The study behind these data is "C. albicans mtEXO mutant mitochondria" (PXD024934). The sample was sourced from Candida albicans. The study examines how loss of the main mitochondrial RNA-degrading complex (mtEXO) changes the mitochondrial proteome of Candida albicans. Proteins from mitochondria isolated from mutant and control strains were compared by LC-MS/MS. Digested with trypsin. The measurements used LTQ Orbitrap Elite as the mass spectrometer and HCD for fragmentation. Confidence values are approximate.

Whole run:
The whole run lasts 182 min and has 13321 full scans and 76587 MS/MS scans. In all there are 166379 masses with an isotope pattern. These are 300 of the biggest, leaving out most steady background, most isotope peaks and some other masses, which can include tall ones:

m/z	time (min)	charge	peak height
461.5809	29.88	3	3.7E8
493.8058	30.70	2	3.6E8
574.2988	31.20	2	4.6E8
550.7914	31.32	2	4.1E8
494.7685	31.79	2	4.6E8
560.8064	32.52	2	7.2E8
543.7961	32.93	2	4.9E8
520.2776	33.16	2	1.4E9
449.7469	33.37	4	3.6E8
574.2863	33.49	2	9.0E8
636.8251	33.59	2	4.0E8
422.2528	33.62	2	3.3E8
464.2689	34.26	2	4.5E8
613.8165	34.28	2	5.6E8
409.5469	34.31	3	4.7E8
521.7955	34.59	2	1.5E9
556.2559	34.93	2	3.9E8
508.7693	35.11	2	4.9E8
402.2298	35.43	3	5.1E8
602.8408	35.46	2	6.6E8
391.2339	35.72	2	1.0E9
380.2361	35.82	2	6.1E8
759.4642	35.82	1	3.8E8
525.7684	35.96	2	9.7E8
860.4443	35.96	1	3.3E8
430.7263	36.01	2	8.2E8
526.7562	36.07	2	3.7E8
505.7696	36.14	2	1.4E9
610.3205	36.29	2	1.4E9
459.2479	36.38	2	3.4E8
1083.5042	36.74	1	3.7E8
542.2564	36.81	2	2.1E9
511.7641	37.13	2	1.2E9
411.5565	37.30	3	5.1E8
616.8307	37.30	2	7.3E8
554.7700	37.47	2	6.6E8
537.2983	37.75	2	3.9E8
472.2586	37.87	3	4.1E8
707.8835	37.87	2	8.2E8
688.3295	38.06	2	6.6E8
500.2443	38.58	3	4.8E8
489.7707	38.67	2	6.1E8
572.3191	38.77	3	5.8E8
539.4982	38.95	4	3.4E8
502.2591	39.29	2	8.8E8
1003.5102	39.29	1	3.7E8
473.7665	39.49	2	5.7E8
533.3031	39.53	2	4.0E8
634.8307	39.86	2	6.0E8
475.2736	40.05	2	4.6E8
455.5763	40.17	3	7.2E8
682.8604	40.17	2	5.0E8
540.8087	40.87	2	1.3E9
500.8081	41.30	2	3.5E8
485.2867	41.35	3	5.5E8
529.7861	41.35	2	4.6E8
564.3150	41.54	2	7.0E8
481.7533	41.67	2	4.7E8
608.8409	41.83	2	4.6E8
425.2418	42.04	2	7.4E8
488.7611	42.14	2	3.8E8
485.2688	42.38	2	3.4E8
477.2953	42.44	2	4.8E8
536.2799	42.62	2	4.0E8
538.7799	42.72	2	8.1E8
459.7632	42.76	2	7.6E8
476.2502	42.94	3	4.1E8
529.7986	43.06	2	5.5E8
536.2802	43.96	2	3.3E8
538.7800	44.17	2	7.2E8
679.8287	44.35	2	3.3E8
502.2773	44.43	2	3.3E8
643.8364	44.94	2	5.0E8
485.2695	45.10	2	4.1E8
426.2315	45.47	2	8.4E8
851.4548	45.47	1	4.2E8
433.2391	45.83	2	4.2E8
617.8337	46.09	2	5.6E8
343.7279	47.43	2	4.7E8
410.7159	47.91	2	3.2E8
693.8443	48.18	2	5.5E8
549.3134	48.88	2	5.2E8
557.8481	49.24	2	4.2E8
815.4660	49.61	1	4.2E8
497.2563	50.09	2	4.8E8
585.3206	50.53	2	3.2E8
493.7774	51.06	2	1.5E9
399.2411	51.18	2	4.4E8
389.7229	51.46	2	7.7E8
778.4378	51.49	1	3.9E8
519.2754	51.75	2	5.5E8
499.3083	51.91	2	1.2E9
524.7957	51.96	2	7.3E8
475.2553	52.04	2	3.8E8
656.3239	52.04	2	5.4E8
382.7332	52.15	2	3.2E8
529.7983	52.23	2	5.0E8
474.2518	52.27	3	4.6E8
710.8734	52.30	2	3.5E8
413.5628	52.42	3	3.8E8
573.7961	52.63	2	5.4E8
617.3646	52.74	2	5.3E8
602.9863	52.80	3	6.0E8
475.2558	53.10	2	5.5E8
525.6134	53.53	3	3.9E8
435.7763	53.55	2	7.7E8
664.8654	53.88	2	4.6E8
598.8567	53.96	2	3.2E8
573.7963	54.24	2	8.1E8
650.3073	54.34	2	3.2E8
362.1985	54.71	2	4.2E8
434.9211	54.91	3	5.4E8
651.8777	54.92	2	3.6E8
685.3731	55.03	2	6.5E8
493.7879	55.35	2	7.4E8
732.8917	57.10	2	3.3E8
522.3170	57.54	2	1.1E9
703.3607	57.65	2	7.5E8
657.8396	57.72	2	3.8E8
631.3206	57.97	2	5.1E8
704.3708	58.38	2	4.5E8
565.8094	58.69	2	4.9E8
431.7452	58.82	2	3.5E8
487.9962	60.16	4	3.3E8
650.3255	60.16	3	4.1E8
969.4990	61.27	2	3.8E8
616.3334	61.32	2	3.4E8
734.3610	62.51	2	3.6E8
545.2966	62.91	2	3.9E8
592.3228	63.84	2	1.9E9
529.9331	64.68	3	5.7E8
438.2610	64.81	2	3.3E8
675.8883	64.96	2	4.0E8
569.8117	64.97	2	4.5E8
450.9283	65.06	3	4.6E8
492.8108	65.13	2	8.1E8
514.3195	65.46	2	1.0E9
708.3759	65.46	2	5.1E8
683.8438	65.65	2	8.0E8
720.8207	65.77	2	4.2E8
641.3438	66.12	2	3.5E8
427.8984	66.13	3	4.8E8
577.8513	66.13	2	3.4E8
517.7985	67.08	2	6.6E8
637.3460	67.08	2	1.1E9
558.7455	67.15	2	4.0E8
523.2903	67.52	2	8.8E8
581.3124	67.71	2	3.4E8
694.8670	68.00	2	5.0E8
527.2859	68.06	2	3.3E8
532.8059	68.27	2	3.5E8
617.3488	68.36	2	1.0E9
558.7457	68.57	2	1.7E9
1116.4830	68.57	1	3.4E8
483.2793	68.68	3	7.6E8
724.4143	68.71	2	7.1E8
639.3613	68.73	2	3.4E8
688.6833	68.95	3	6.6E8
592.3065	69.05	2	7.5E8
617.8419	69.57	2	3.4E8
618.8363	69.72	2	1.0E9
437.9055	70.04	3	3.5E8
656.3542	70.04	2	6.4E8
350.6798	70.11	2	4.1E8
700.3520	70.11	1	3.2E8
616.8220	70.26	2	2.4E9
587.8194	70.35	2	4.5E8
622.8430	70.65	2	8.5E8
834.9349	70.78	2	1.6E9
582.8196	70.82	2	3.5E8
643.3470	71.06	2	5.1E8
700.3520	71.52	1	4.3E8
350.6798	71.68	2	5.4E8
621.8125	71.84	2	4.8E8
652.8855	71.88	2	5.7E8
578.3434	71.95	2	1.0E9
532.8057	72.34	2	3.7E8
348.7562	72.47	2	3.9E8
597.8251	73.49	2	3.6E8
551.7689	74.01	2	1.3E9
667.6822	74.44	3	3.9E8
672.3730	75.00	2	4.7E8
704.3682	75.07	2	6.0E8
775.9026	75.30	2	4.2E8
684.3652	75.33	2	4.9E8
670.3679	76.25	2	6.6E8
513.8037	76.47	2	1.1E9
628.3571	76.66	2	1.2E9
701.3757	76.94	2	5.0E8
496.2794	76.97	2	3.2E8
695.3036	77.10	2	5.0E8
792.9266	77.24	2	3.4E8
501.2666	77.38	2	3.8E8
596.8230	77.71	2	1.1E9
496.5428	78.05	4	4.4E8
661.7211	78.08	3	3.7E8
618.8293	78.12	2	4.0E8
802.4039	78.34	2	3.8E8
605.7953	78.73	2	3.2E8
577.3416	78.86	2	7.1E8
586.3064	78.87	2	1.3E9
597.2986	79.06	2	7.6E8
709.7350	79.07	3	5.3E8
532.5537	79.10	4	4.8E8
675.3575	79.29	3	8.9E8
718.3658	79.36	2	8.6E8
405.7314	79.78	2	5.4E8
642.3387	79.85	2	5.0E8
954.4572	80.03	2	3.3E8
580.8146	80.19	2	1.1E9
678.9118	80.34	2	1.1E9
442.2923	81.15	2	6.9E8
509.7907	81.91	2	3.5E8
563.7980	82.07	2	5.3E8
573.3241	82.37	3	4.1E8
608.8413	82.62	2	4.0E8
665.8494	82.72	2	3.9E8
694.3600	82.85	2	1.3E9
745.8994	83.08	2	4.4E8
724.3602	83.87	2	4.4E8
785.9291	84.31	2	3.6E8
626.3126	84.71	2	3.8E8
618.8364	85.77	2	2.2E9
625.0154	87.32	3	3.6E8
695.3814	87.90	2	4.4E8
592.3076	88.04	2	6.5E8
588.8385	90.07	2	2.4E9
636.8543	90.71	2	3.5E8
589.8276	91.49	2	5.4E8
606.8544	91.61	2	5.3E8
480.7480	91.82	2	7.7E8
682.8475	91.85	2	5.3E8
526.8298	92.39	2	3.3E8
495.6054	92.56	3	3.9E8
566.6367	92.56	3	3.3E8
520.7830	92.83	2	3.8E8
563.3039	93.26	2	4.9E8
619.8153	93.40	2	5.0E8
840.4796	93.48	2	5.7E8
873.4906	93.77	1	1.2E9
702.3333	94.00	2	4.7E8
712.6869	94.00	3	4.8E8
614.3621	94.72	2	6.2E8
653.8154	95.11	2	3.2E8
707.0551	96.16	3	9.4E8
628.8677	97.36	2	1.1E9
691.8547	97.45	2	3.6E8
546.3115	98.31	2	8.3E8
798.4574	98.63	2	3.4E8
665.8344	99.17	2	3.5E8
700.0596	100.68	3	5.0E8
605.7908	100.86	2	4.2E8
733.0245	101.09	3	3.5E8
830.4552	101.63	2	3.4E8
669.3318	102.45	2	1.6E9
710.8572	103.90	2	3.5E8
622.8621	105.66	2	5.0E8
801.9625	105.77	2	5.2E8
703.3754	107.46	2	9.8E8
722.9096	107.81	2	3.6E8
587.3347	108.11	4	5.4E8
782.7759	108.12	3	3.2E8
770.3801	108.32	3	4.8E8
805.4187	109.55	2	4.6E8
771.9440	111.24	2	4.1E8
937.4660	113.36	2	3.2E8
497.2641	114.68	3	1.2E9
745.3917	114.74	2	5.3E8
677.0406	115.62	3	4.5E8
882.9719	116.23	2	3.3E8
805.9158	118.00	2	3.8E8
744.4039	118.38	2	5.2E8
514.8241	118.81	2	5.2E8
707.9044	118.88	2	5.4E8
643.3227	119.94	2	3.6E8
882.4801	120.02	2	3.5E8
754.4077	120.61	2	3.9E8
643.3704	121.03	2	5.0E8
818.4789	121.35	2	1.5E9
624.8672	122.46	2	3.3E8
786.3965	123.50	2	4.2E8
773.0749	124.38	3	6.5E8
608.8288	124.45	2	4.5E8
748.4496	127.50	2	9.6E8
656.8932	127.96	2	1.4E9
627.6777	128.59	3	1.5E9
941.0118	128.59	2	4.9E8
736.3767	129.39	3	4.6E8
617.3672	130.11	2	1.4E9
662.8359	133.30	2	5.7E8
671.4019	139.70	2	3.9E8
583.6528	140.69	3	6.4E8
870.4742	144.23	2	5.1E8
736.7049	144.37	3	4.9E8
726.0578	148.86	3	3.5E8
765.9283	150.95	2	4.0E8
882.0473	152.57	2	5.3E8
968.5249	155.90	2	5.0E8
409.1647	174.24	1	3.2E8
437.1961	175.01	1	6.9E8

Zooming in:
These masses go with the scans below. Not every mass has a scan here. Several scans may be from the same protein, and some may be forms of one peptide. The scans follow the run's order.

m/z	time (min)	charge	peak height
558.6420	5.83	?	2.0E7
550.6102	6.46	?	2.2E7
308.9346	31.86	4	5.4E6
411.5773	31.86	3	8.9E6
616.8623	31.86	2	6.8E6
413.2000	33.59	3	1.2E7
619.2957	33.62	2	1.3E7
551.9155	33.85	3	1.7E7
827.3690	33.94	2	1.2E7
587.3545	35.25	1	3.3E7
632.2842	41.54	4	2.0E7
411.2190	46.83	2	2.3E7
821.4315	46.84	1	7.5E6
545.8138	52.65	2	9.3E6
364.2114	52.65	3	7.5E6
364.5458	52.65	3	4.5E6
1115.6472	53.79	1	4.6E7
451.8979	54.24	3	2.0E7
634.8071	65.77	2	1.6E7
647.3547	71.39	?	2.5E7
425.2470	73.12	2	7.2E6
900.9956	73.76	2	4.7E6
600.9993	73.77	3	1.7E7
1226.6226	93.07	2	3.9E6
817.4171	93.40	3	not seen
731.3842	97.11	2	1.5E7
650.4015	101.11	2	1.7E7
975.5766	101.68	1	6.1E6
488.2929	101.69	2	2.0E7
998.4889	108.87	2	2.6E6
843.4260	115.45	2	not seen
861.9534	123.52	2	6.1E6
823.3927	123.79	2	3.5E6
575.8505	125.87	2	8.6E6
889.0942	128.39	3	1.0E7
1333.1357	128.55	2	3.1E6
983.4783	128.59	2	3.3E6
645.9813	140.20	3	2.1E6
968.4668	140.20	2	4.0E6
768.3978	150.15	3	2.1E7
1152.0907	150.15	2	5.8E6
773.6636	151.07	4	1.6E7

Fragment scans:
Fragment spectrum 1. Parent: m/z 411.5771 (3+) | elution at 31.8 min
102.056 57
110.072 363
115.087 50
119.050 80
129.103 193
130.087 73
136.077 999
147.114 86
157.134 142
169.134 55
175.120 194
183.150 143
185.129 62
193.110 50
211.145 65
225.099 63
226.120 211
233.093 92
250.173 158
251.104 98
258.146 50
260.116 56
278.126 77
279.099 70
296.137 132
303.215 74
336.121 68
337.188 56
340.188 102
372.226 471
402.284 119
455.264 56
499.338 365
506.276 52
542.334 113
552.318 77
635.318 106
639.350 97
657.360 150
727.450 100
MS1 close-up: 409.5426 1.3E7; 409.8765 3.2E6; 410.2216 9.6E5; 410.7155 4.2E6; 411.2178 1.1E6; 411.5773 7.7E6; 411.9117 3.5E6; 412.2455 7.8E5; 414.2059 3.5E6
Fragment annotation:
y(1)	175.120
y(2)	303.215
y(3)	402.284
y(4)	499.338
y(4)++	250.173
y(6)	727.450
b(3)	296.137
b(5)	506.276
b(6)	635.318
b(3)-H2O	278.126
internal-PIE	340.188
Imm-E	102.056
Imm-H	110.072
Possible sequences:
  ASHPIEVPVKR, 0.99
From: Aminopeptidase 2 (APE2, Q59KZ1)
Probably mixed in: YDGLPQK, 2+, precursor 410.72. Ions: y(1) 147.114, b(2) 279.099, b(3) 336.121, y(3) 372.226, y(5) 542.334, y(6) 657.360

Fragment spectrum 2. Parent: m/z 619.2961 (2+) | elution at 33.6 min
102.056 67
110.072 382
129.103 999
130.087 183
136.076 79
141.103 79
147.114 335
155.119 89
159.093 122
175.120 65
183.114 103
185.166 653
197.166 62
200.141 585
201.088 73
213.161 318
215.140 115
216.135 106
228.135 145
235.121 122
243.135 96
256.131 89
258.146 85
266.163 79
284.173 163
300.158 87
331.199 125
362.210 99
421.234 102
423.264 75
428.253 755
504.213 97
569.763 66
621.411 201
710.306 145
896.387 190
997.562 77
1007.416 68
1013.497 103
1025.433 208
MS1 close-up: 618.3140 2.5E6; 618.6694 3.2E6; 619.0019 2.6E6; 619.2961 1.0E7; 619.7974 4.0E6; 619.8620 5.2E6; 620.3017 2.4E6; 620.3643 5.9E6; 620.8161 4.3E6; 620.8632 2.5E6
Fragment annotation:
y(1)	147.114
y(2)	284.173
y(3)	421.234
y(5)	710.306
y(6)	896.387
y(7)	1025.433
y(8)++	569.763
b(2)	213.161
y(1)-H2O	129.103
y(1)-NH3	130.087
y(2)-H2O	266.163
y(7)-H2O	1007.416
y(7)-H2O++	504.213
a(2)	185.166
Imm-E	102.056
Imm-H	110.072
Imm-W	159.093
Possible sequences:
  VLEWC[+57.0215]EHHK, 0.99
From: E3 ubiquitin ligase complex SCF subunit (SKP1, Q59WE2)

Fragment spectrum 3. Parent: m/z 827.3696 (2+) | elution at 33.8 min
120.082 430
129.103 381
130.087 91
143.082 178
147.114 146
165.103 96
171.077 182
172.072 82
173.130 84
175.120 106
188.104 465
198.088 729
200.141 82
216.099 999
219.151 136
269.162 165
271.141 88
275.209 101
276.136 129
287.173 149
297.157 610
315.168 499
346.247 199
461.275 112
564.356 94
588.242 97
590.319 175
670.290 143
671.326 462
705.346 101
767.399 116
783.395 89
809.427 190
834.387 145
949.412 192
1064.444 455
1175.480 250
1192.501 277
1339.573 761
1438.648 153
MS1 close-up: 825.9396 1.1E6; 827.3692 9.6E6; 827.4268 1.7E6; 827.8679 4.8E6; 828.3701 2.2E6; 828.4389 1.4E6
Fragment annotation:
y(1)	147.114
y(2)	275.209
y(3)	346.247
y(4)	461.275
y(5)	590.319
y(6)	705.346
y(7)	834.387
y(8)	949.412
y(9)	1064.444
y(10)	1192.501
y(11)	1339.573
y(11)++	670.290
y(12)	1438.648
b(2)	216.099
b(3)	315.168
y(1)-H2O	129.103
y(1)-NH3	130.087
y(10)-NH3	1175.480
y(10)-NH3++	588.242
b(2)-H2O	198.088
b(3)-H2O	297.157
a(2)	188.104
a(3)	287.173
internal-AK	200.141
internal-FQ	276.136
Imm-F	120.082
Possible sequences:
  NTVFQDDEDEDAKK, 0.99
From: E3 ubiquitin ligase complex SCF subunit (SKP1, Q59WE2)

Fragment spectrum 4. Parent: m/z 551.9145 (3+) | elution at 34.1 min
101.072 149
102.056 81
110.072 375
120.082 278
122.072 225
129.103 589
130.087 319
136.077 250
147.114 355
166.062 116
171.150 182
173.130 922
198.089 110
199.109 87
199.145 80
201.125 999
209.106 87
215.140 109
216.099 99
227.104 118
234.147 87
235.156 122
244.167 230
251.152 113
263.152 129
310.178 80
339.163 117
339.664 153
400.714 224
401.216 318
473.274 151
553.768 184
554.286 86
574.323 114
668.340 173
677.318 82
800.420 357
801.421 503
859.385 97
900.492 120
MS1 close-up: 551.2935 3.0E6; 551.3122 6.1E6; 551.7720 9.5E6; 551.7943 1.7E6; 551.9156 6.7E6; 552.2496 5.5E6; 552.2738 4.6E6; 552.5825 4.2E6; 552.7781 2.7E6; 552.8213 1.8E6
Fragment annotation:
y(1)	147.114
b(2)	216.099
y(1)-H2O	129.103
y(1)-NH3	130.087
b(2)-H2O	198.089
Imm-Q	101.072
Imm-E	102.056
Imm-F	120.082
Possible sequences:
  NTVFQDDEDEDAKK, 0.60
From: E3 ubiquitin ligase complex SCF subunit (SKP1, Q59WE2), if the peptide is right

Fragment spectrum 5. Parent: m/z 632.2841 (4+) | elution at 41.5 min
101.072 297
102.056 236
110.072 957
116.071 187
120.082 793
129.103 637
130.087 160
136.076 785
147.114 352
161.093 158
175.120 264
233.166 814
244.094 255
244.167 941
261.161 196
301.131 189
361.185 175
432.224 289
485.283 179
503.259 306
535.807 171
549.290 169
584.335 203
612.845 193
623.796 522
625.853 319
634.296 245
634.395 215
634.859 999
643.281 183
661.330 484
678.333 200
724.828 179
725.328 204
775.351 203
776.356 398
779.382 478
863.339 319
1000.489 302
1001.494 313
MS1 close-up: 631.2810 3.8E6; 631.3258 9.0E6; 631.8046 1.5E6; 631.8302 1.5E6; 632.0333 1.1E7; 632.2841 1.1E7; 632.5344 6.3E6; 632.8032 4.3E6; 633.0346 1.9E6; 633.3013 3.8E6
Fragment annotation: no assignments
Possible sequences: unknown

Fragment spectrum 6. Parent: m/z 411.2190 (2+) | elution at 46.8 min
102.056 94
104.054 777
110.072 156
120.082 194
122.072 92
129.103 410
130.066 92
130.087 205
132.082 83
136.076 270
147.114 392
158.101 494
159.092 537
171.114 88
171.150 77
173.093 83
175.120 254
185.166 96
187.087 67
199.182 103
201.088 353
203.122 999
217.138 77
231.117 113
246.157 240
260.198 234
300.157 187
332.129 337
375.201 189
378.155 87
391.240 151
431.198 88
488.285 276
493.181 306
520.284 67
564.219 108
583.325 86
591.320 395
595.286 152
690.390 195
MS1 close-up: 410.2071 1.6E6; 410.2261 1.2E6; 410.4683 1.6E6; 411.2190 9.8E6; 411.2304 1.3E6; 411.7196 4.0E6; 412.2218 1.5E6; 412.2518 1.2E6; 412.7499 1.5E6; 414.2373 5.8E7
Fragment annotation:
y(1)	147.114
y(2)	260.198
y(3)	391.240
y(4)	520.284
y(5)	591.320
y(6)	690.390
b(2)	231.117
b(4)	431.198
y(1)-H2O	129.103
y(1)-NH3	130.087
a(2)	203.122
internal-VAE	300.157
internal-AEM	332.129
Imm-E	102.056
Imm-M	104.054
Possible sequences:
  MVAEMIK, 0.99
From: E3 ubiquitin ligase complex SCF subunit (SKP1, Q59WE2)

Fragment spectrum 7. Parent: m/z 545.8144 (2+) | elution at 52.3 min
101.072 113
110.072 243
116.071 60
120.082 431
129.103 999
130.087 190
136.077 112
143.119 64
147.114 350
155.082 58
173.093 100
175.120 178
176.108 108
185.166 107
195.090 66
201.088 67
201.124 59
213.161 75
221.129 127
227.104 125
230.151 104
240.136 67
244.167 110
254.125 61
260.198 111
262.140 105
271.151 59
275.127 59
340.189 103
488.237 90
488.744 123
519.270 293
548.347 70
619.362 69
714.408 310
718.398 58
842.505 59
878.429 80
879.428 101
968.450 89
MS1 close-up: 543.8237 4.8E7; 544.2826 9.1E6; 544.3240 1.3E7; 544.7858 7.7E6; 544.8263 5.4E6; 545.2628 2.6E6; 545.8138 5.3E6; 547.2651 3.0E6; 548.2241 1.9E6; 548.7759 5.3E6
Fragment annotation:
y(1)	147.114
y(2)	262.140
y(6)	714.408
y(7)	842.505
y(1)-H2O	129.103
y(1)-NH3	130.087
a(2)	221.129
internal-PEI	340.189
Imm-F	120.082
Possible sequences:
  FTKPEILDK, 0.99
From: Aminopeptidase 2 (APE2, Q59KZ1)

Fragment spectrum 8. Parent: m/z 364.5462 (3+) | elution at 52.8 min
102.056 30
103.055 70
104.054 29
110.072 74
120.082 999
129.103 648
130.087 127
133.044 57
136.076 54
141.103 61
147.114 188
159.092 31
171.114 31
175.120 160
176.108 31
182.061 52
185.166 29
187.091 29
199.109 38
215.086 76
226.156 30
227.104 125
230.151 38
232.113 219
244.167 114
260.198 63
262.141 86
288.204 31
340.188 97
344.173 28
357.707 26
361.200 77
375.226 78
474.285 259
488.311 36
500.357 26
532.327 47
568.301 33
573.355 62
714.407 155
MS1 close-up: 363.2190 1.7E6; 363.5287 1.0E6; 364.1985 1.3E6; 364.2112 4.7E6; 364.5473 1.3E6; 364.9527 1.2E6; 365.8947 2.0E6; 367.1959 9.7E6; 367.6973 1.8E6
Fragment annotation:
y(1)	147.114
y(2)	262.141
y(3)	375.226
y(4)	488.311
y(6)	714.407
y(6)++	357.707
y(1)-H2O	129.103
y(1)-NH3	130.087
internal-PEI	340.188
internal-PEILD	568.301
Imm-E	102.056
Imm-F	120.082
Possible sequences:
  FTKPEILDK picked at isotope +1, 0.99
From: Aminopeptidase 2 (APE2, Q59KZ1)

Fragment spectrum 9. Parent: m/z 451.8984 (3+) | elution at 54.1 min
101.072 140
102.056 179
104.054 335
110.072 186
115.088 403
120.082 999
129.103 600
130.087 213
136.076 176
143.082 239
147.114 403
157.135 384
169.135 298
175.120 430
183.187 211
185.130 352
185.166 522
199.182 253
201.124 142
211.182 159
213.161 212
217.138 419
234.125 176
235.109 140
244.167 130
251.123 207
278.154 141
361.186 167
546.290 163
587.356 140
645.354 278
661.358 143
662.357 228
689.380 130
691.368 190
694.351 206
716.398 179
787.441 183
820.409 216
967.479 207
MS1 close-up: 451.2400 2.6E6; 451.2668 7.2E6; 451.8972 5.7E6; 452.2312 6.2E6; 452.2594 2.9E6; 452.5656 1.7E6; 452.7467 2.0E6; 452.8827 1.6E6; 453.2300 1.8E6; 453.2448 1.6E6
Fragment annotation:
y(1)	147.114
y(6)	691.368
y(7)	820.409
y(8)	967.479
b(2)	143.082
y(1)-H2O	129.103
y(1)-NH3	130.087
a(2)	115.088
Imm-E	102.056
Imm-M	104.054
Imm-F	120.082
Possible sequences:
  AALMFEDEATKK, 0.90
From: Aminopeptidase 2 (APE2, Q59KZ1)

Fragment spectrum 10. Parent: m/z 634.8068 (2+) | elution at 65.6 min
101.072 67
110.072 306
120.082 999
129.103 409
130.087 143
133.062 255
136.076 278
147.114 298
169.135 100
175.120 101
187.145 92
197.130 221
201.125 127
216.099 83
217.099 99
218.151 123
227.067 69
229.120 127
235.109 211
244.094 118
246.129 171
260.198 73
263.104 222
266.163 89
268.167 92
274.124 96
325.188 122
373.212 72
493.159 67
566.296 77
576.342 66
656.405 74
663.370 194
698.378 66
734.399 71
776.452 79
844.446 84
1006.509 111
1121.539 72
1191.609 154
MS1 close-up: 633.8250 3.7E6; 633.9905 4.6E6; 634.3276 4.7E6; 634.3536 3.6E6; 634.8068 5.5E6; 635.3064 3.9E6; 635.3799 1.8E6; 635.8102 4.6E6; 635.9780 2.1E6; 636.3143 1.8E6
Fragment annotation:
y(1)	147.114
y(2)	218.151
y(6)	576.342
y(7)	663.370
y(8)	776.452
y(10)	1006.509
y(11)	1121.539
b(2)	263.104
b(4)	493.159
y(1)-H2O	129.103
y(1)-NH3	130.087
y(2)-NH3	201.125
a(2)	235.109
internal-DL	229.120
Imm-F	120.082
Possible sequences:
  FDDDLSTGSIAK, 0.99
From: Aminopeptidase 2 (APE2, Q59KZ1)

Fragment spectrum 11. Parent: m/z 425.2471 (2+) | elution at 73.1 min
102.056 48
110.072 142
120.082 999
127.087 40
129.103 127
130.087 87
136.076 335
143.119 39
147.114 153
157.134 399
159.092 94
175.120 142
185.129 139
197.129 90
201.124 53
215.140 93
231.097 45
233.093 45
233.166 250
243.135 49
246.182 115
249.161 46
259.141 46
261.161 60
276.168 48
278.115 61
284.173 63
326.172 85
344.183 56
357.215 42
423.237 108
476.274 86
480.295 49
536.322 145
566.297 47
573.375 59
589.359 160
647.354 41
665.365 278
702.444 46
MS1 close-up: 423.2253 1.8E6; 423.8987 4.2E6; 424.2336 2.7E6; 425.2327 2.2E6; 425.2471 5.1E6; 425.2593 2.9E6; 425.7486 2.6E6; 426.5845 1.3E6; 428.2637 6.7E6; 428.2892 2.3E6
Fragment annotation:
y(1)	175.120
y(2)	276.168
y(3)	423.237
y(4)	536.322
y(5)	665.365
b(2)	185.129
y(2)-NH3	259.141
y(5)-H2O	647.354
a(2)	157.134
internal-LE-CO	215.140
internal-IF-CO	233.166
internal-LE	243.135
internal-IF	261.161
Imm-E	102.056
Imm-F	120.082
Possible sequences:
  ALEIFTR, 0.99
From: Aminopeptidase 2 (APE2, Q59KZ1)

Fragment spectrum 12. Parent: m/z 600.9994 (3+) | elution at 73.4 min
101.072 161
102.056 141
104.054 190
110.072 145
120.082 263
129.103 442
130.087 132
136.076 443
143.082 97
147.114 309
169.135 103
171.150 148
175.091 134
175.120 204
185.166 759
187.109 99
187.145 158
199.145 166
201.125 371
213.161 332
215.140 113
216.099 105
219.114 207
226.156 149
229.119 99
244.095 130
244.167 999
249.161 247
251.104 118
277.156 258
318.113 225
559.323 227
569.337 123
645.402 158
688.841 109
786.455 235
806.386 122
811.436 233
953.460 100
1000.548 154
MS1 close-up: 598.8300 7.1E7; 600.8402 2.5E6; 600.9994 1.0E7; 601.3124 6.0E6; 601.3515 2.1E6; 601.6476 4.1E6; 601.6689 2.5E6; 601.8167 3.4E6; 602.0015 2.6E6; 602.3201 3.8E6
Fragment annotation:
y(1)	147.114
y(2)	244.167
y(3)++	187.109
y(5)	569.337
y(12)++	688.841
b(2)	213.161
y(1)-H2O	129.103
y(1)-NH3	130.087
y(2)-H2O	226.156
a(2)	185.166
Imm-E	102.056
Imm-F	120.082
Possible sequences:
  VIIVSSDNEKFPVEPK, 0.90
From: E3 ubiquitin ligase complex SCF subunit (SKP1, Q59WE2)

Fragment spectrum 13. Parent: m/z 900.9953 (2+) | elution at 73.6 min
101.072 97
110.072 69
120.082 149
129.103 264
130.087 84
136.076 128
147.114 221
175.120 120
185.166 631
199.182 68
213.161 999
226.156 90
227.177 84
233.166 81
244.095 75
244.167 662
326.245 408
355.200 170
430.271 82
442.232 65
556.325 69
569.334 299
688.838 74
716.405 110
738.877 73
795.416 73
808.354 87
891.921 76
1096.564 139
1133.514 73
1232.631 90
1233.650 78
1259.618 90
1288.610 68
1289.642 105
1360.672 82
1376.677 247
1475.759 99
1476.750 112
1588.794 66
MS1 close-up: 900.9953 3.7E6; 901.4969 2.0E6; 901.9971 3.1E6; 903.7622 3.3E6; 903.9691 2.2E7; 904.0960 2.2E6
The same neutral mass as scan 12, in a different charge state and at about the same time. The peaks in common include scan 12's b(2), y(1), y(2), y(5) and y(12)++.
Fragment annotation:
y(1)	147.114
y(2)	244.167
y(5)	569.334
y(6)	716.405
y(11)	1289.642
y(12)	1376.677
y(12)++	688.838
y(13)	1475.759
b(2)	213.161
b(3)	326.245
y(1)-H2O	129.103
y(1)-NH3	130.087
y(2)-H2O	226.156
y(3)-H2O	355.200
a(2)	185.166
internal-II-CO	199.182
internal-II	227.177
internal-NE	244.095
Imm-F	120.082
y(13) isotope	1476.750
Possible sequences:
  VIIVSSDNEKFPVEPK, 0.99
From: E3 ubiquitin ligase complex SCF subunit (SKP1, Q59WE2)

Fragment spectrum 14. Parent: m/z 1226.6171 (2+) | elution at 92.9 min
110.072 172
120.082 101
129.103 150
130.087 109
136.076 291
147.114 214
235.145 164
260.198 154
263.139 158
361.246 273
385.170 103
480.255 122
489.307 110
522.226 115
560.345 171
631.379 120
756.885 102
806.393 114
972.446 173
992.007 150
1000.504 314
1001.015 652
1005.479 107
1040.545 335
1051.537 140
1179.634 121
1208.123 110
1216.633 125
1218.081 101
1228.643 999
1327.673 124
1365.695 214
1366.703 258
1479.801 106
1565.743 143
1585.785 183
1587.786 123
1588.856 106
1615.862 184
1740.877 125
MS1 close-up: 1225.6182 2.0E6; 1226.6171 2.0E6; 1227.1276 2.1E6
Fragment annotation:
y(1)	147.114
y(2)	260.198
y(3)	361.246
y(4)	489.307
y(5)	560.345
y(6)	631.379
y(11)	1179.634
y(13)	1365.695
y(15)	1615.862
y(19)++	1000.504
b(2)	263.139
b(9)	972.446
y(1)-H2O	129.103
y(1)-NH3	130.087
y(19)-NH3++	992.007
a(2)	235.145
internal-PGTE	385.170
Imm-H	110.072
Imm-Y	136.076
y(13) isotope	1366.703
Possible sequences:
  VYSTPGTEHLGEYSANIAAQTLK picked at isotope +2, 0.98
From: Aminopeptidase 2 (APE2, Q59KZ1)

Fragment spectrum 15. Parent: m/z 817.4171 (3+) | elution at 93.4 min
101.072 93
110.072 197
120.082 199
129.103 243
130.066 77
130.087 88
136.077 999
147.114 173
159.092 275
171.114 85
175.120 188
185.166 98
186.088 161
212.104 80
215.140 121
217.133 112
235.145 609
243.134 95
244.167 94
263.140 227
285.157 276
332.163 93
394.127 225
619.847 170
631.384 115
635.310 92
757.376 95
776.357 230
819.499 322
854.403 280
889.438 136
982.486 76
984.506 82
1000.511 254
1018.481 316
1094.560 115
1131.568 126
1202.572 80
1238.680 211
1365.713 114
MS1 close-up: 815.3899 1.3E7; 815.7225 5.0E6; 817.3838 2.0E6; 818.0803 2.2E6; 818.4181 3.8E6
Fragment annotation:
y(1)	147.114
y(6)	631.384
y(13)	1365.713
y(19)++	1000.511
y(21)++	1094.560
b(2)	263.140
y(1)-H2O	129.103
y(1)-NH3	130.087
b(3)-H2O	332.163
a(2)	235.145
Imm-Q	101.072
Imm-H	110.072
Imm-Y	136.077
Possible sequences:
  VYSTPGTEHLGEYSANIAAQTLK, 0.60
From: Aminopeptidase 2 (APE2, Q59KZ1), if the peptide is right

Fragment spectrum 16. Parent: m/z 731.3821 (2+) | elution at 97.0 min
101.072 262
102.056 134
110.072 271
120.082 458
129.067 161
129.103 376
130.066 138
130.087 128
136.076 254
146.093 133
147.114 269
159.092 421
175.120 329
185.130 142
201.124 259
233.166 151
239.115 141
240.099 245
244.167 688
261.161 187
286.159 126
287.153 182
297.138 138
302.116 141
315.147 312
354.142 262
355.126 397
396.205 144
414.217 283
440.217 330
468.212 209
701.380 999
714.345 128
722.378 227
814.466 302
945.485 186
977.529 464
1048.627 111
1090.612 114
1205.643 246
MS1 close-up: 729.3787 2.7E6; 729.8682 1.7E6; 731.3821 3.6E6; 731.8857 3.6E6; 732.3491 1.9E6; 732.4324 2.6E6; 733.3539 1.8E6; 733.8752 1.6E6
Fragment annotation:
y(1)	175.120
y(6)	701.380
y(7)	814.466
y(8)	977.529
y(9)	1090.612
y(10)	1205.643
b(2)-H2O	239.115
b(2)-NH3	240.099
b(3)-H2O	354.142
b(3)-NH3	355.126
b(4)-NH3	468.212
a(1)	101.072
precursor-H2O++	722.378
Imm-Y	136.076
Possible sequences:
  QQDIYIPMQGLR, 0.99
From: Aminopeptidase 2 (APE2, Q59KZ1)

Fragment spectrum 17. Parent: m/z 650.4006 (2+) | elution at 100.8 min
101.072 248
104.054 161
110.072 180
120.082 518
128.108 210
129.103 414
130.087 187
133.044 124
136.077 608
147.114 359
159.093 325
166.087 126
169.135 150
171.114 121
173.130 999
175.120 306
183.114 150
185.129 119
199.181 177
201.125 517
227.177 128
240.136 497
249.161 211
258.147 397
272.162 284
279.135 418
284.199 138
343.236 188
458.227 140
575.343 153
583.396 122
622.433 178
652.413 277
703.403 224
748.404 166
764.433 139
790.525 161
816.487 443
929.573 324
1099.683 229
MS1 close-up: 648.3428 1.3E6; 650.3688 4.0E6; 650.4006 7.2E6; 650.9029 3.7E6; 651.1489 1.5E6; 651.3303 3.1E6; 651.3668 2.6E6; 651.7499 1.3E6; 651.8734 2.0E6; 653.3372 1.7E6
Fragment annotation:
y(1)	147.114
y(5)	575.343
y(6)	703.403
y(7)	816.487
y(8)	929.573
y(10)	1099.683
b(2)	201.125
b(3)	258.147
y(1)-H2O	129.103
y(1)-NH3	130.087
b(2)-H2O	183.114
b(3)-H2O	240.136
a(2)	173.130
internal-GL	171.114
internal-LL-CO	199.181
internal-LL	227.177
internal-TGL	272.162
internal-GLL	284.199
internal-LQTD	458.227
Imm-Q	101.072
Possible sequences:
  VTGLLLQTDIVK, 0.99
From: Aminopeptidase 2 (APE2, Q59KZ1)

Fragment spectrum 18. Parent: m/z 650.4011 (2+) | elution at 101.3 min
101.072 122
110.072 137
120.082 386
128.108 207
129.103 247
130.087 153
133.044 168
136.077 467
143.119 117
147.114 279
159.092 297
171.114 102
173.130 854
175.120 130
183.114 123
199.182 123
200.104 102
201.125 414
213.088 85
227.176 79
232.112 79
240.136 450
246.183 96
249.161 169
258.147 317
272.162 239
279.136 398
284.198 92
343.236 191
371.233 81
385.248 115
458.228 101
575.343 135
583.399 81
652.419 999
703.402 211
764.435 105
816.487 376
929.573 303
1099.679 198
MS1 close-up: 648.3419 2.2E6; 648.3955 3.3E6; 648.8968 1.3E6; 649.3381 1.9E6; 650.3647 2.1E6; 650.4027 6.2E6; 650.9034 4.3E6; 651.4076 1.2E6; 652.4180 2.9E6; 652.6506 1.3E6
Same precursor as scan 17. Shared peaks include that scan's b(2), b(3), y(1), y(5), y(6), y(7), y(8) and y(10).
Fragment annotation:
y(1)	147.114
y(2)	246.183
y(5)	575.343
y(6)	703.402
y(7)	816.487
y(8)	929.573
y(10)	1099.679
b(2)	201.125
b(3)	258.147
b(4)	371.233
y(1)-H2O	129.103
y(1)-NH3	130.087
b(2)-H2O	183.114
b(3)-H2O	240.136
a(2)	173.130
a(4)	343.236
internal-GL-CO	143.119
internal-GL	171.114
internal-LL-CO	199.182
internal-LL	227.176
internal-TGL	272.162
internal-GLL	284.198
internal-TGLL	385.248
internal-LQTD	458.228
Imm-Q	101.072
Possible sequences:
  VTGLLLQTDIVK, 0.99
From: Aminopeptidase 2 (APE2, Q59KZ1)

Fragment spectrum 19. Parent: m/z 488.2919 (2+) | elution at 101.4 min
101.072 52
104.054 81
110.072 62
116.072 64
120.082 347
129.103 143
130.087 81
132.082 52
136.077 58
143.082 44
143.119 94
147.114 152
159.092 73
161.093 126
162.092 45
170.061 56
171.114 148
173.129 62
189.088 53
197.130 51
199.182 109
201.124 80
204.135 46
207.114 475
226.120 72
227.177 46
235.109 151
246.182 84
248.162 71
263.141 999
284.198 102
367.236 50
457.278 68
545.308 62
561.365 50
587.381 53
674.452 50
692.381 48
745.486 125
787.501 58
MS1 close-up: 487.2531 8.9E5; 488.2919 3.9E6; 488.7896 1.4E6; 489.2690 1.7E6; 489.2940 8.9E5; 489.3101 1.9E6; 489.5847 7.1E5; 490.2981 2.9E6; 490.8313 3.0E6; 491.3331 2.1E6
Fragment annotation:
y(1)	147.114
y(2)	246.182
y(5)	587.381
y(7)	787.501
b(2)	189.088
y(1)-H2O	129.103
y(1)-NH3	130.087
a(2)	161.093
Possible sequences:
  TSSLLDLVK, 0.90
From: Aminopeptidase 2 (APE2, Q59KZ1)

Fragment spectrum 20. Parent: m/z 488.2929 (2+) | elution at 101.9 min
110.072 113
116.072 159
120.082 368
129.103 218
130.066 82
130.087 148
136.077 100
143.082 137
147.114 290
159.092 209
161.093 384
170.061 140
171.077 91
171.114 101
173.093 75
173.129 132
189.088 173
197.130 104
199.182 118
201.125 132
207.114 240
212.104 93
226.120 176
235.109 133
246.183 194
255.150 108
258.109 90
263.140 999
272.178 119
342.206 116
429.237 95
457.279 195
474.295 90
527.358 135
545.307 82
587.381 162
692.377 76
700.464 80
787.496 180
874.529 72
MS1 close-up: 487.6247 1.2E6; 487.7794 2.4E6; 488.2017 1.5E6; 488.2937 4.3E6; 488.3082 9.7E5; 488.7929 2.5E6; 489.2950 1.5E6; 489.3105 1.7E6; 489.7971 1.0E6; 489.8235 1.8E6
Same precursor as scan 19. The peaks in common include that scan's b(2), y(1), y(2), y(5) and y(7).
Fragment annotation:
y(1)	147.114
y(2)	246.183
y(4)	474.295
y(5)	587.381
y(6)	700.464
y(7)	787.496
y(8)	874.529
b(2)	189.088
y(1)-H2O	129.103
y(1)-NH3	130.087
b(2)-H2O	171.077
b(3)-H2O	258.109
a(2)	161.093
internal-LLD	342.206
internal-SLLD	429.237
Possible sequences:
  TSSLLDLVK, 0.99
From: Aminopeptidase 2 (APE2, Q59KZ1)

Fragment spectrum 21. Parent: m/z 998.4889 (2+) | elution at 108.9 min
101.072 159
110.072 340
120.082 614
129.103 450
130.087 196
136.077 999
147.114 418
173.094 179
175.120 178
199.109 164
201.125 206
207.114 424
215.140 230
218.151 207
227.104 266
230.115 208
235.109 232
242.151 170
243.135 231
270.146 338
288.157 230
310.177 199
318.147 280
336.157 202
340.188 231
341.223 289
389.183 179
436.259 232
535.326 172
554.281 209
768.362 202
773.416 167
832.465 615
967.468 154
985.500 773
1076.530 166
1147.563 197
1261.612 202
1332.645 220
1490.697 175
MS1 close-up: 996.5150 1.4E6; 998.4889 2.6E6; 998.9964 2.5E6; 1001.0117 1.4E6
Fragment annotation:
y(1)	147.114
y(2)	218.151
y(4)	436.259
y(5)	535.326
y(8)	832.465
y(10)	1076.530
y(11)	1147.563
y(12)	1261.612
y(13)	1332.645
b(3)	288.157
y(1)-H2O	129.103
y(1)-NH3	130.087
y(2)-NH3	201.125
b(3)-H2O	270.146
internal-ASA	230.115
internal-AVA	242.151
Imm-F	120.082
Possible sequences:
  SSLFASAANAEDPEAVAFAK, 0.99
From: Aminopeptidase 2 (APE2, Q59KZ1)

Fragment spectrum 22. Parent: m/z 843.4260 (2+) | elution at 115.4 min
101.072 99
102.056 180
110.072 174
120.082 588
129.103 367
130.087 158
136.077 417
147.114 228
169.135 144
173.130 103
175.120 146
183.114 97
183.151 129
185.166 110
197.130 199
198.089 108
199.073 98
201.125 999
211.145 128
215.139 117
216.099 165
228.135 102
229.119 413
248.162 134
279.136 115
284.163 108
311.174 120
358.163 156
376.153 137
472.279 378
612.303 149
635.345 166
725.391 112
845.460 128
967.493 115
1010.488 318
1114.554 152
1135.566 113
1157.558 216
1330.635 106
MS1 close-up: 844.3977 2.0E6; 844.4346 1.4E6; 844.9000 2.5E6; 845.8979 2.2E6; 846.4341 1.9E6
Fragment annotation:
y(1)	147.114
y(4)	472.279
y(5)	635.345
y(8)	1010.488
y(9)	1157.558
b(3)	216.099
y(1)-H2O	129.103
y(1)-NH3	130.087
b(3)-H2O	198.089
b(4)-H2O	311.174
a(2)	101.072
internal-PYD	376.153
Imm-F	120.082
Imm-Y	136.077
Possible sequences:
  GASLTVFPYDYPIDK, 0.90
From: Carbamoyl phosphate synthase arginine-specific small chain (CPA1, Q5AML6)

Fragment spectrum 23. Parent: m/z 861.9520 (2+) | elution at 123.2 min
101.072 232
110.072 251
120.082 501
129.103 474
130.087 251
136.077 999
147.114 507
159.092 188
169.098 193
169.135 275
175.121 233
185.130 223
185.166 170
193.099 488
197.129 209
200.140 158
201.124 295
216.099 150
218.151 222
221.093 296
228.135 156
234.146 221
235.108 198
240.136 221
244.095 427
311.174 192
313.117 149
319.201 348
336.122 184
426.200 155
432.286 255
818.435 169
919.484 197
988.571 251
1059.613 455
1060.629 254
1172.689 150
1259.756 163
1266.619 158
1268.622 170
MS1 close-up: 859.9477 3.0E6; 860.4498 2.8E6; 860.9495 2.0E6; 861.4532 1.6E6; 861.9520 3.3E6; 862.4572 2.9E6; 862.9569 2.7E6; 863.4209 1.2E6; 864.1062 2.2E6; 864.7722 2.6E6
Fragment annotation:
y(1)	147.114
y(2)	218.151
y(3)	319.201
y(4)	432.286
y(9)	988.571
y(10)	1059.613
y(11)	1172.689
b(2)	221.093
b(3)	336.122
y(1)-H2O	129.103
y(1)-NH3	130.087
y(2)-H2O	200.140
y(2)-NH3	201.124
a(2)	193.099
internal-LA	185.130
internal-QS	216.099
internal-DQ	244.095
Imm-Q	101.072
Imm-Y	136.077
Possible sequences:
  GYDQSLAQSLDIITAK, 0.99
From: Aminopeptidase 2 (APE2, Q59KZ1)

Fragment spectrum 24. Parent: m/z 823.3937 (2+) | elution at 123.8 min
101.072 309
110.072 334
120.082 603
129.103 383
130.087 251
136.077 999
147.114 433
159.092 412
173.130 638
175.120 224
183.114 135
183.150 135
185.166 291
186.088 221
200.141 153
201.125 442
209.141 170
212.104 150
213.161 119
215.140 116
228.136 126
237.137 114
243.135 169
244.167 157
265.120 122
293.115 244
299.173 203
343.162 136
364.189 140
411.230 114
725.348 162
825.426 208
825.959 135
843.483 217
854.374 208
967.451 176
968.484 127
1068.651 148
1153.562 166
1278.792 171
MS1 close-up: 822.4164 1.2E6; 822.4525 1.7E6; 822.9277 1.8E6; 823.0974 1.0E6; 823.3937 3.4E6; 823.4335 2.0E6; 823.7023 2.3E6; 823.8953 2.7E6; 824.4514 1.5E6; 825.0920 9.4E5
Fragment annotation:
y(1)	147.114
y(3)	411.230
y(6)	725.348
y(9)	1153.562
b(2)	201.125
b(3)	364.189
y(1)-H2O	129.103
y(1)-NH3	130.087
b(2)-H2O	183.114
a(2)	173.130
internal-AN	186.088
internal-LE-CO	215.140
internal-LE	243.135
internal-YT	265.120
internal-YE	293.115
Imm-Y	136.077
Imm-W	159.092
Possible sequences:
  SIYEWLEANEYTK, 0.99
From: Aminopeptidase 2 (APE2, Q59KZ1)

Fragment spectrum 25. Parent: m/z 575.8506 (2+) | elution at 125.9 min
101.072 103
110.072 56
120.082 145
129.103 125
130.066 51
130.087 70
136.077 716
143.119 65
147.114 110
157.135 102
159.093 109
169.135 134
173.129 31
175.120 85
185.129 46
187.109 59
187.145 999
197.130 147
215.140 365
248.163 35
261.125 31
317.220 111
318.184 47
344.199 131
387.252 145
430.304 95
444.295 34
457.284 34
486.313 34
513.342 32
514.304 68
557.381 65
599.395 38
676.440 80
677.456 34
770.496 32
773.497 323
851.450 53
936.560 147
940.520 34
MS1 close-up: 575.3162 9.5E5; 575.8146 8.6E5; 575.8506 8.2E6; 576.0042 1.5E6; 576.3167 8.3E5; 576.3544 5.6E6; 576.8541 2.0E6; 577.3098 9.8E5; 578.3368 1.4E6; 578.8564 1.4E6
Fragment annotation:
y(1)	147.114
y(3)	317.220
y(4)	430.304
y(6)	676.440
y(7)	773.497
y(7)++	387.252
y(8)	936.560
b(2)	215.140
y(1)-H2O	129.103
y(1)-NH3	130.087
b(2)-H2O	197.130
a(2)	187.145
internal-YP	261.125
internal-FLG	318.184
internal-PVF	344.199
internal-PVFL	457.284
internal-PVFLG	514.304
Imm-F	120.082
Imm-Y	136.077
Possible sequences:
  TLYPVFLGLK, 0.99
From: Aminopeptidase 2 (APE2, Q59KZ1)

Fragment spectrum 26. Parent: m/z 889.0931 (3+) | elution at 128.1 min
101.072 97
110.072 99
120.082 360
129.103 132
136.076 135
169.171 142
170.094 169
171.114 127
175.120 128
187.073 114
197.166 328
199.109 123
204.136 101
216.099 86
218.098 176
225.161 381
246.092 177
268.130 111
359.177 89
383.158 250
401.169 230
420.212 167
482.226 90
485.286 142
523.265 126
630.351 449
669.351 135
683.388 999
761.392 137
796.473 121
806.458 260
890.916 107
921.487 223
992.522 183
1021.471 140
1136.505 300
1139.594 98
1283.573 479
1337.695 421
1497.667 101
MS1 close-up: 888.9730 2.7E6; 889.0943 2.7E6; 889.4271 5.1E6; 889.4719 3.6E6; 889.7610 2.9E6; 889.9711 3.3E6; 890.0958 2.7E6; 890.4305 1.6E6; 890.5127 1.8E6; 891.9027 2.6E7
Fragment annotation:
y(1)	175.120
y(4)	485.286
y(6)	683.388
y(7)	796.473
b(2)	246.092
b(3)	359.177
a(2)	218.098
Imm-H	110.072
Imm-F	120.082
Possible sequences:
  NMINDLHPDGLEEDFEIPTPNVR, 0.90
From: E3 ubiquitin ligase complex SCF subunit (SKP1, Q59WE2)

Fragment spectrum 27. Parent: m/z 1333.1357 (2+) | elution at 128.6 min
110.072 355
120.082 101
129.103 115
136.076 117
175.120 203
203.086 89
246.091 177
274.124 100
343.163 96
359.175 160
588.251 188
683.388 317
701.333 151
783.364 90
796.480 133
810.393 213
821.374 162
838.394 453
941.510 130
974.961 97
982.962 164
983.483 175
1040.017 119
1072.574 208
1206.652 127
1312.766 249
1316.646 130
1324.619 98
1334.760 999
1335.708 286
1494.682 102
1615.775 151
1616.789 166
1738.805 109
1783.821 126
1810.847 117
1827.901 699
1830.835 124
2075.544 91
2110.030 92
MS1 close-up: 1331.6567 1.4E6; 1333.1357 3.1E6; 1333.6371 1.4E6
Same neutral mass as scan 26, at another charge and at about the same time. Recurring here: scan 26's b(2), b(3), y(1), y(6) and y(7).
Fragment annotation:
y(1)	175.120
y(6)	683.388
y(7)	796.480
y(9)	1072.574
y(11)	1316.646
y(14)	1615.775
y(16)	1827.901
y(17)++	982.962
b(2)	246.091
b(3)	359.175
b(5)	588.251
b(6)	701.333
b(7)	838.394
y(16)-NH3	1810.847
b(7)-NH3	821.374
a(7)	810.393
precursor-NH3++	1324.619
internal-IND	343.163
Imm-H	110.072
Imm-F	120.082
y(14) isotope	1616.789
Possible sequences:
  NMINDLHPDGLEEDFEIPTPNVR, 0.99
From: E3 ubiquitin ligase complex SCF subunit (SKP1, Q59WE2)

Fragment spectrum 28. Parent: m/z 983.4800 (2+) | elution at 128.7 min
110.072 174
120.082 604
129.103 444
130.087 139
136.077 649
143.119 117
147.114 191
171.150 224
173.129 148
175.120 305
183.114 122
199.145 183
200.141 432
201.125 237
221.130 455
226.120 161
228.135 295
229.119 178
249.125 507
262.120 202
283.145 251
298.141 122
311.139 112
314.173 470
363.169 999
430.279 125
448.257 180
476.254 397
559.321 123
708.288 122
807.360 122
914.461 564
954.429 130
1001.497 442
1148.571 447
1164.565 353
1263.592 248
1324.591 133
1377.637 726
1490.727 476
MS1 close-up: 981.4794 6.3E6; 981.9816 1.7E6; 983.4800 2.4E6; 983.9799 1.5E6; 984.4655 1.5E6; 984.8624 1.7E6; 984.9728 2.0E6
Fragment annotation:
y(1)	175.120
y(4)	430.279
y(5)	559.321
y(8)	914.461
y(9)	1001.497
y(10)	1148.571
y(11)	1263.592
y(12)	1377.637
y(13)	1490.727
b(2)	249.125
b(3)	363.169
b(4)	476.254
a(2)	221.130
a(4)	448.257
internal-NI-CO	200.141
internal-NI	228.135
internal-FN	262.120
Imm-F	120.082
Possible sequences:
  TFNIINDFSPEEEAAIR, 0.90
From: E3 ubiquitin ligase complex SCF subunit (SKP1, Q59WE2)

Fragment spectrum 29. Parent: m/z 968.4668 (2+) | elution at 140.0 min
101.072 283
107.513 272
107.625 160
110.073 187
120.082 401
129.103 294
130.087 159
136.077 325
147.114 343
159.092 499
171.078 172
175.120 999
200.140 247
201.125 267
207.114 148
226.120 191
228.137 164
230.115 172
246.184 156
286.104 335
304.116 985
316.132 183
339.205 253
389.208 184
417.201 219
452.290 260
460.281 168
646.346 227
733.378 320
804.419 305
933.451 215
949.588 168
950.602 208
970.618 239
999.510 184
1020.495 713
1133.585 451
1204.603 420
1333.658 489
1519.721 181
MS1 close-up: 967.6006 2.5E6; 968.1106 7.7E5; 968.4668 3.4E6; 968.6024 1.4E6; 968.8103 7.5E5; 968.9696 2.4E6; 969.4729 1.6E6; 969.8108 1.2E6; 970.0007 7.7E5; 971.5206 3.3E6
Fragment annotation:
y(1)	147.114
y(2)	246.184
y(4)	460.281
y(6)	646.346
y(7)	733.378
y(8)	804.419
y(9)	933.451
y(10)	1020.495
y(11)	1133.585
y(12)	1204.603
y(13)	1333.658
y(14)	1519.721
b(3)	304.116
b(4)	417.201
y(1)-H2O	129.103
y(1)-NH3	130.087
b(2)-H2O	171.078
b(3)-H2O	286.104
a(4)	389.208
internal-LS	201.125
internal-WE	316.132
Imm-W	159.092
Possible sequences:
  TSDLWEALSEASGEDVVK, 0.99
From: Aminopeptidase 2 (APE2, Q59KZ1)

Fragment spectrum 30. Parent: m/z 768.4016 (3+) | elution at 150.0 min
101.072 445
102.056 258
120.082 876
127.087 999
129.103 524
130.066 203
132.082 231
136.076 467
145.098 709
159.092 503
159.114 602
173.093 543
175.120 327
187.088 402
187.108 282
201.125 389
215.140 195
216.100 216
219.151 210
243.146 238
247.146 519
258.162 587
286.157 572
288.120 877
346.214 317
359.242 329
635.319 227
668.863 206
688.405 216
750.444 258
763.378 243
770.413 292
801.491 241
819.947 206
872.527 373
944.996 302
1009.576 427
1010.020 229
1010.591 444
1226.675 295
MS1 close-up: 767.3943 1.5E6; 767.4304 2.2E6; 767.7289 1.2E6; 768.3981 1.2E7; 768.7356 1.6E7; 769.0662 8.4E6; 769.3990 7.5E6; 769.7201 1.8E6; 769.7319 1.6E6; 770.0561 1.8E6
Fragment annotation:
y(1)	175.120
y(3)	359.242
y(6)	688.405
y(7)	801.491
y(8)	872.527
y(9)	1009.576
y(14)++	770.413
y(15)++	819.947
y(17)++	944.996
b(2)	286.157
a(2)	258.162
Imm-Q	101.072
Imm-E	102.056
Imm-Y	136.076
Imm-W	159.092
Possible sequences:
  VWESYVSDSLQHALTLDALR, 0.99
From: Aminopeptidase 2 (APE2, Q59KZ1)

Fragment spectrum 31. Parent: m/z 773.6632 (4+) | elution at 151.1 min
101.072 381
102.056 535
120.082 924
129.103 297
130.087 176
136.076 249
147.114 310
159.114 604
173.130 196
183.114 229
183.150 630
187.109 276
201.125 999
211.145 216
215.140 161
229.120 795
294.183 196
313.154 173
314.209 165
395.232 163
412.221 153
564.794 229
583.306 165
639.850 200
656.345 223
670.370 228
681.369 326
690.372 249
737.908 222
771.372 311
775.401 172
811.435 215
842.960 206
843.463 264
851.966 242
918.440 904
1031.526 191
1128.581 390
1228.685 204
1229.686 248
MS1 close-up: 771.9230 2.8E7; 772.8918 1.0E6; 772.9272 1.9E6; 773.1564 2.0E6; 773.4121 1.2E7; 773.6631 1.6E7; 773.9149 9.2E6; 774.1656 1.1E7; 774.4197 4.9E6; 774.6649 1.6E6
Fragment annotation:
y(1)	147.114
y(2)	294.183
y(3)	395.232
y(5)	656.345
y(6)	771.372
y(7)	918.440
y(8)	1031.526
y(9)	1128.581
y(9)++	564.794
b(2)	229.120
y(1)-H2O	129.103
y(1)-NH3	130.087
b(15)-H2O++	851.966
a(1)	102.056
a(2)	201.125
a(3)	314.209
internal-LP-CO	183.150
internal-LP	211.145
internal-LT	215.140
internal-PTN	313.154
internal-PTNV	412.221
Imm-F	120.082
Imm-Y	136.076
Possible sequences:
  EVLPTNVKPLHYDLTIEPIFDNFTFK picked at isotope +1, 0.75
  EVLPTN[+0.9840]VKPLHYDLTIEPIFDNFTFK, 0.10
From: Aminopeptidase 2 (APE2, Q59KZ1)

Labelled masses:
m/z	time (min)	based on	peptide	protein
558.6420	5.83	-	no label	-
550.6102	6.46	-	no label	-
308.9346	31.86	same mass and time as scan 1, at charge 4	ASHPIEVPVKR	APE2
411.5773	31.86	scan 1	ASHPIEVPVKR	APE2
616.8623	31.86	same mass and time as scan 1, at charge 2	ASHPIEVPVKR	APE2
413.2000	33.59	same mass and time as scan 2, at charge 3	VLEWC[+57.0215]EHHK	SKP1
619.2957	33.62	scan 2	VLEWC[+57.0215]EHHK	SKP1
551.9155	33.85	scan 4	NTVFQDDEDEDAKK (uncertain)	SKP1, if the peptide is right
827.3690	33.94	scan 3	NTVFQDDEDEDAKK	SKP1
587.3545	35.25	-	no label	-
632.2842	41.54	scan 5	no label	-
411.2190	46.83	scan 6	MVAEMIK	SKP1
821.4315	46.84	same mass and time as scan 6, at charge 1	MVAEMIK	SKP1
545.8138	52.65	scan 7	FTKPEILDK	APE2
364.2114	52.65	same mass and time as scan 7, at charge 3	FTKPEILDK	APE2
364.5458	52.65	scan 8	FTKPEILDK picked at isotope +1	APE2
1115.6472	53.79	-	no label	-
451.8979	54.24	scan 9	AALMFEDEATKK	APE2
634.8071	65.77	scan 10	FDDDLSTGSIAK	APE2
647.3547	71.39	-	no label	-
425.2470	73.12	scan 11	ALEIFTR	APE2
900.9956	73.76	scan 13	VIIVSSDNEKFPVEPK	SKP1
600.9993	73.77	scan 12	VIIVSSDNEKFPVEPK	SKP1
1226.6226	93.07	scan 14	VYSTPGTEHLGEYSANIAAQTLK picked at isotope +2	APE2
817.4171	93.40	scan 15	VYSTPGTEHLGEYSANIAAQTLK (uncertain)	APE2, if the peptide is right
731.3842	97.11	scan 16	QQDIYIPMQGLR	APE2
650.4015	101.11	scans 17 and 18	VTGLLLQTDIVK	APE2
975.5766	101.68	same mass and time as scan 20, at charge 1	TSSLLDLVK	APE2
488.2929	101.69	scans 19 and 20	TSSLLDLVK	APE2
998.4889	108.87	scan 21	SSLFASAANAEDPEAVAFAK	APE2
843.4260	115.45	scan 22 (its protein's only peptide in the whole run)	GASLTVFPYDYPIDK	CPA1 (rests on one peptide)
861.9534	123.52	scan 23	GYDQSLAQSLDIITAK	APE2
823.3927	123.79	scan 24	SIYEWLEANEYTK	APE2
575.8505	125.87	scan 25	TLYPVFLGLK	APE2
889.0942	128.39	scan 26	NMINDLHPDGLEEDFEIPTPNVR	SKP1
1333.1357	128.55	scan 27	NMINDLHPDGLEEDFEIPTPNVR	SKP1
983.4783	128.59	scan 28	TFNIINDFSPEEEAAIR	SKP1
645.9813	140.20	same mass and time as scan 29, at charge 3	TSDLWEALSEASGEDVVK	APE2
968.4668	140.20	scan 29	TSDLWEALSEASGEDVVK	APE2
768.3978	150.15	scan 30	VWESYVSDSLQHALTLDALR	APE2
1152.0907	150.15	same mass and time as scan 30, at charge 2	VWESYVSDSLQHALTLDALR	APE2
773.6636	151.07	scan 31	EVLPTNVKPLHYDLTIEPIFDNFTFK picked at isotope +1 (uncertain)	APE2

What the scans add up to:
- Scans 1, 7, 8, 9, 10, 11, 14, 16, 17, 18, 19, 20, 21, 23, 24, 25, 29, 30 and 31: 16 peptides of Aminopeptidase 2 (APE2, Q59KZ1). These scans cover residues 71-96, 147-158, 279-301, 406-436, 486-503, 547-556, 637-645, 668-686, 713-732, 793-825, 887-902 and 912-924 of its 924 residues. Scan 15 may belong here too.
- Scans 2, 3, 6, 12, 13, 26, 27 and 28: 6 peptides of E3 ubiquitin ligase complex SCF subunit (SKP1, Q59WE2). These scans cover residues 6-21, 31-53, 60-82, 123-129 and 139-155 of its 164 residues. Scan 4 may belong here too.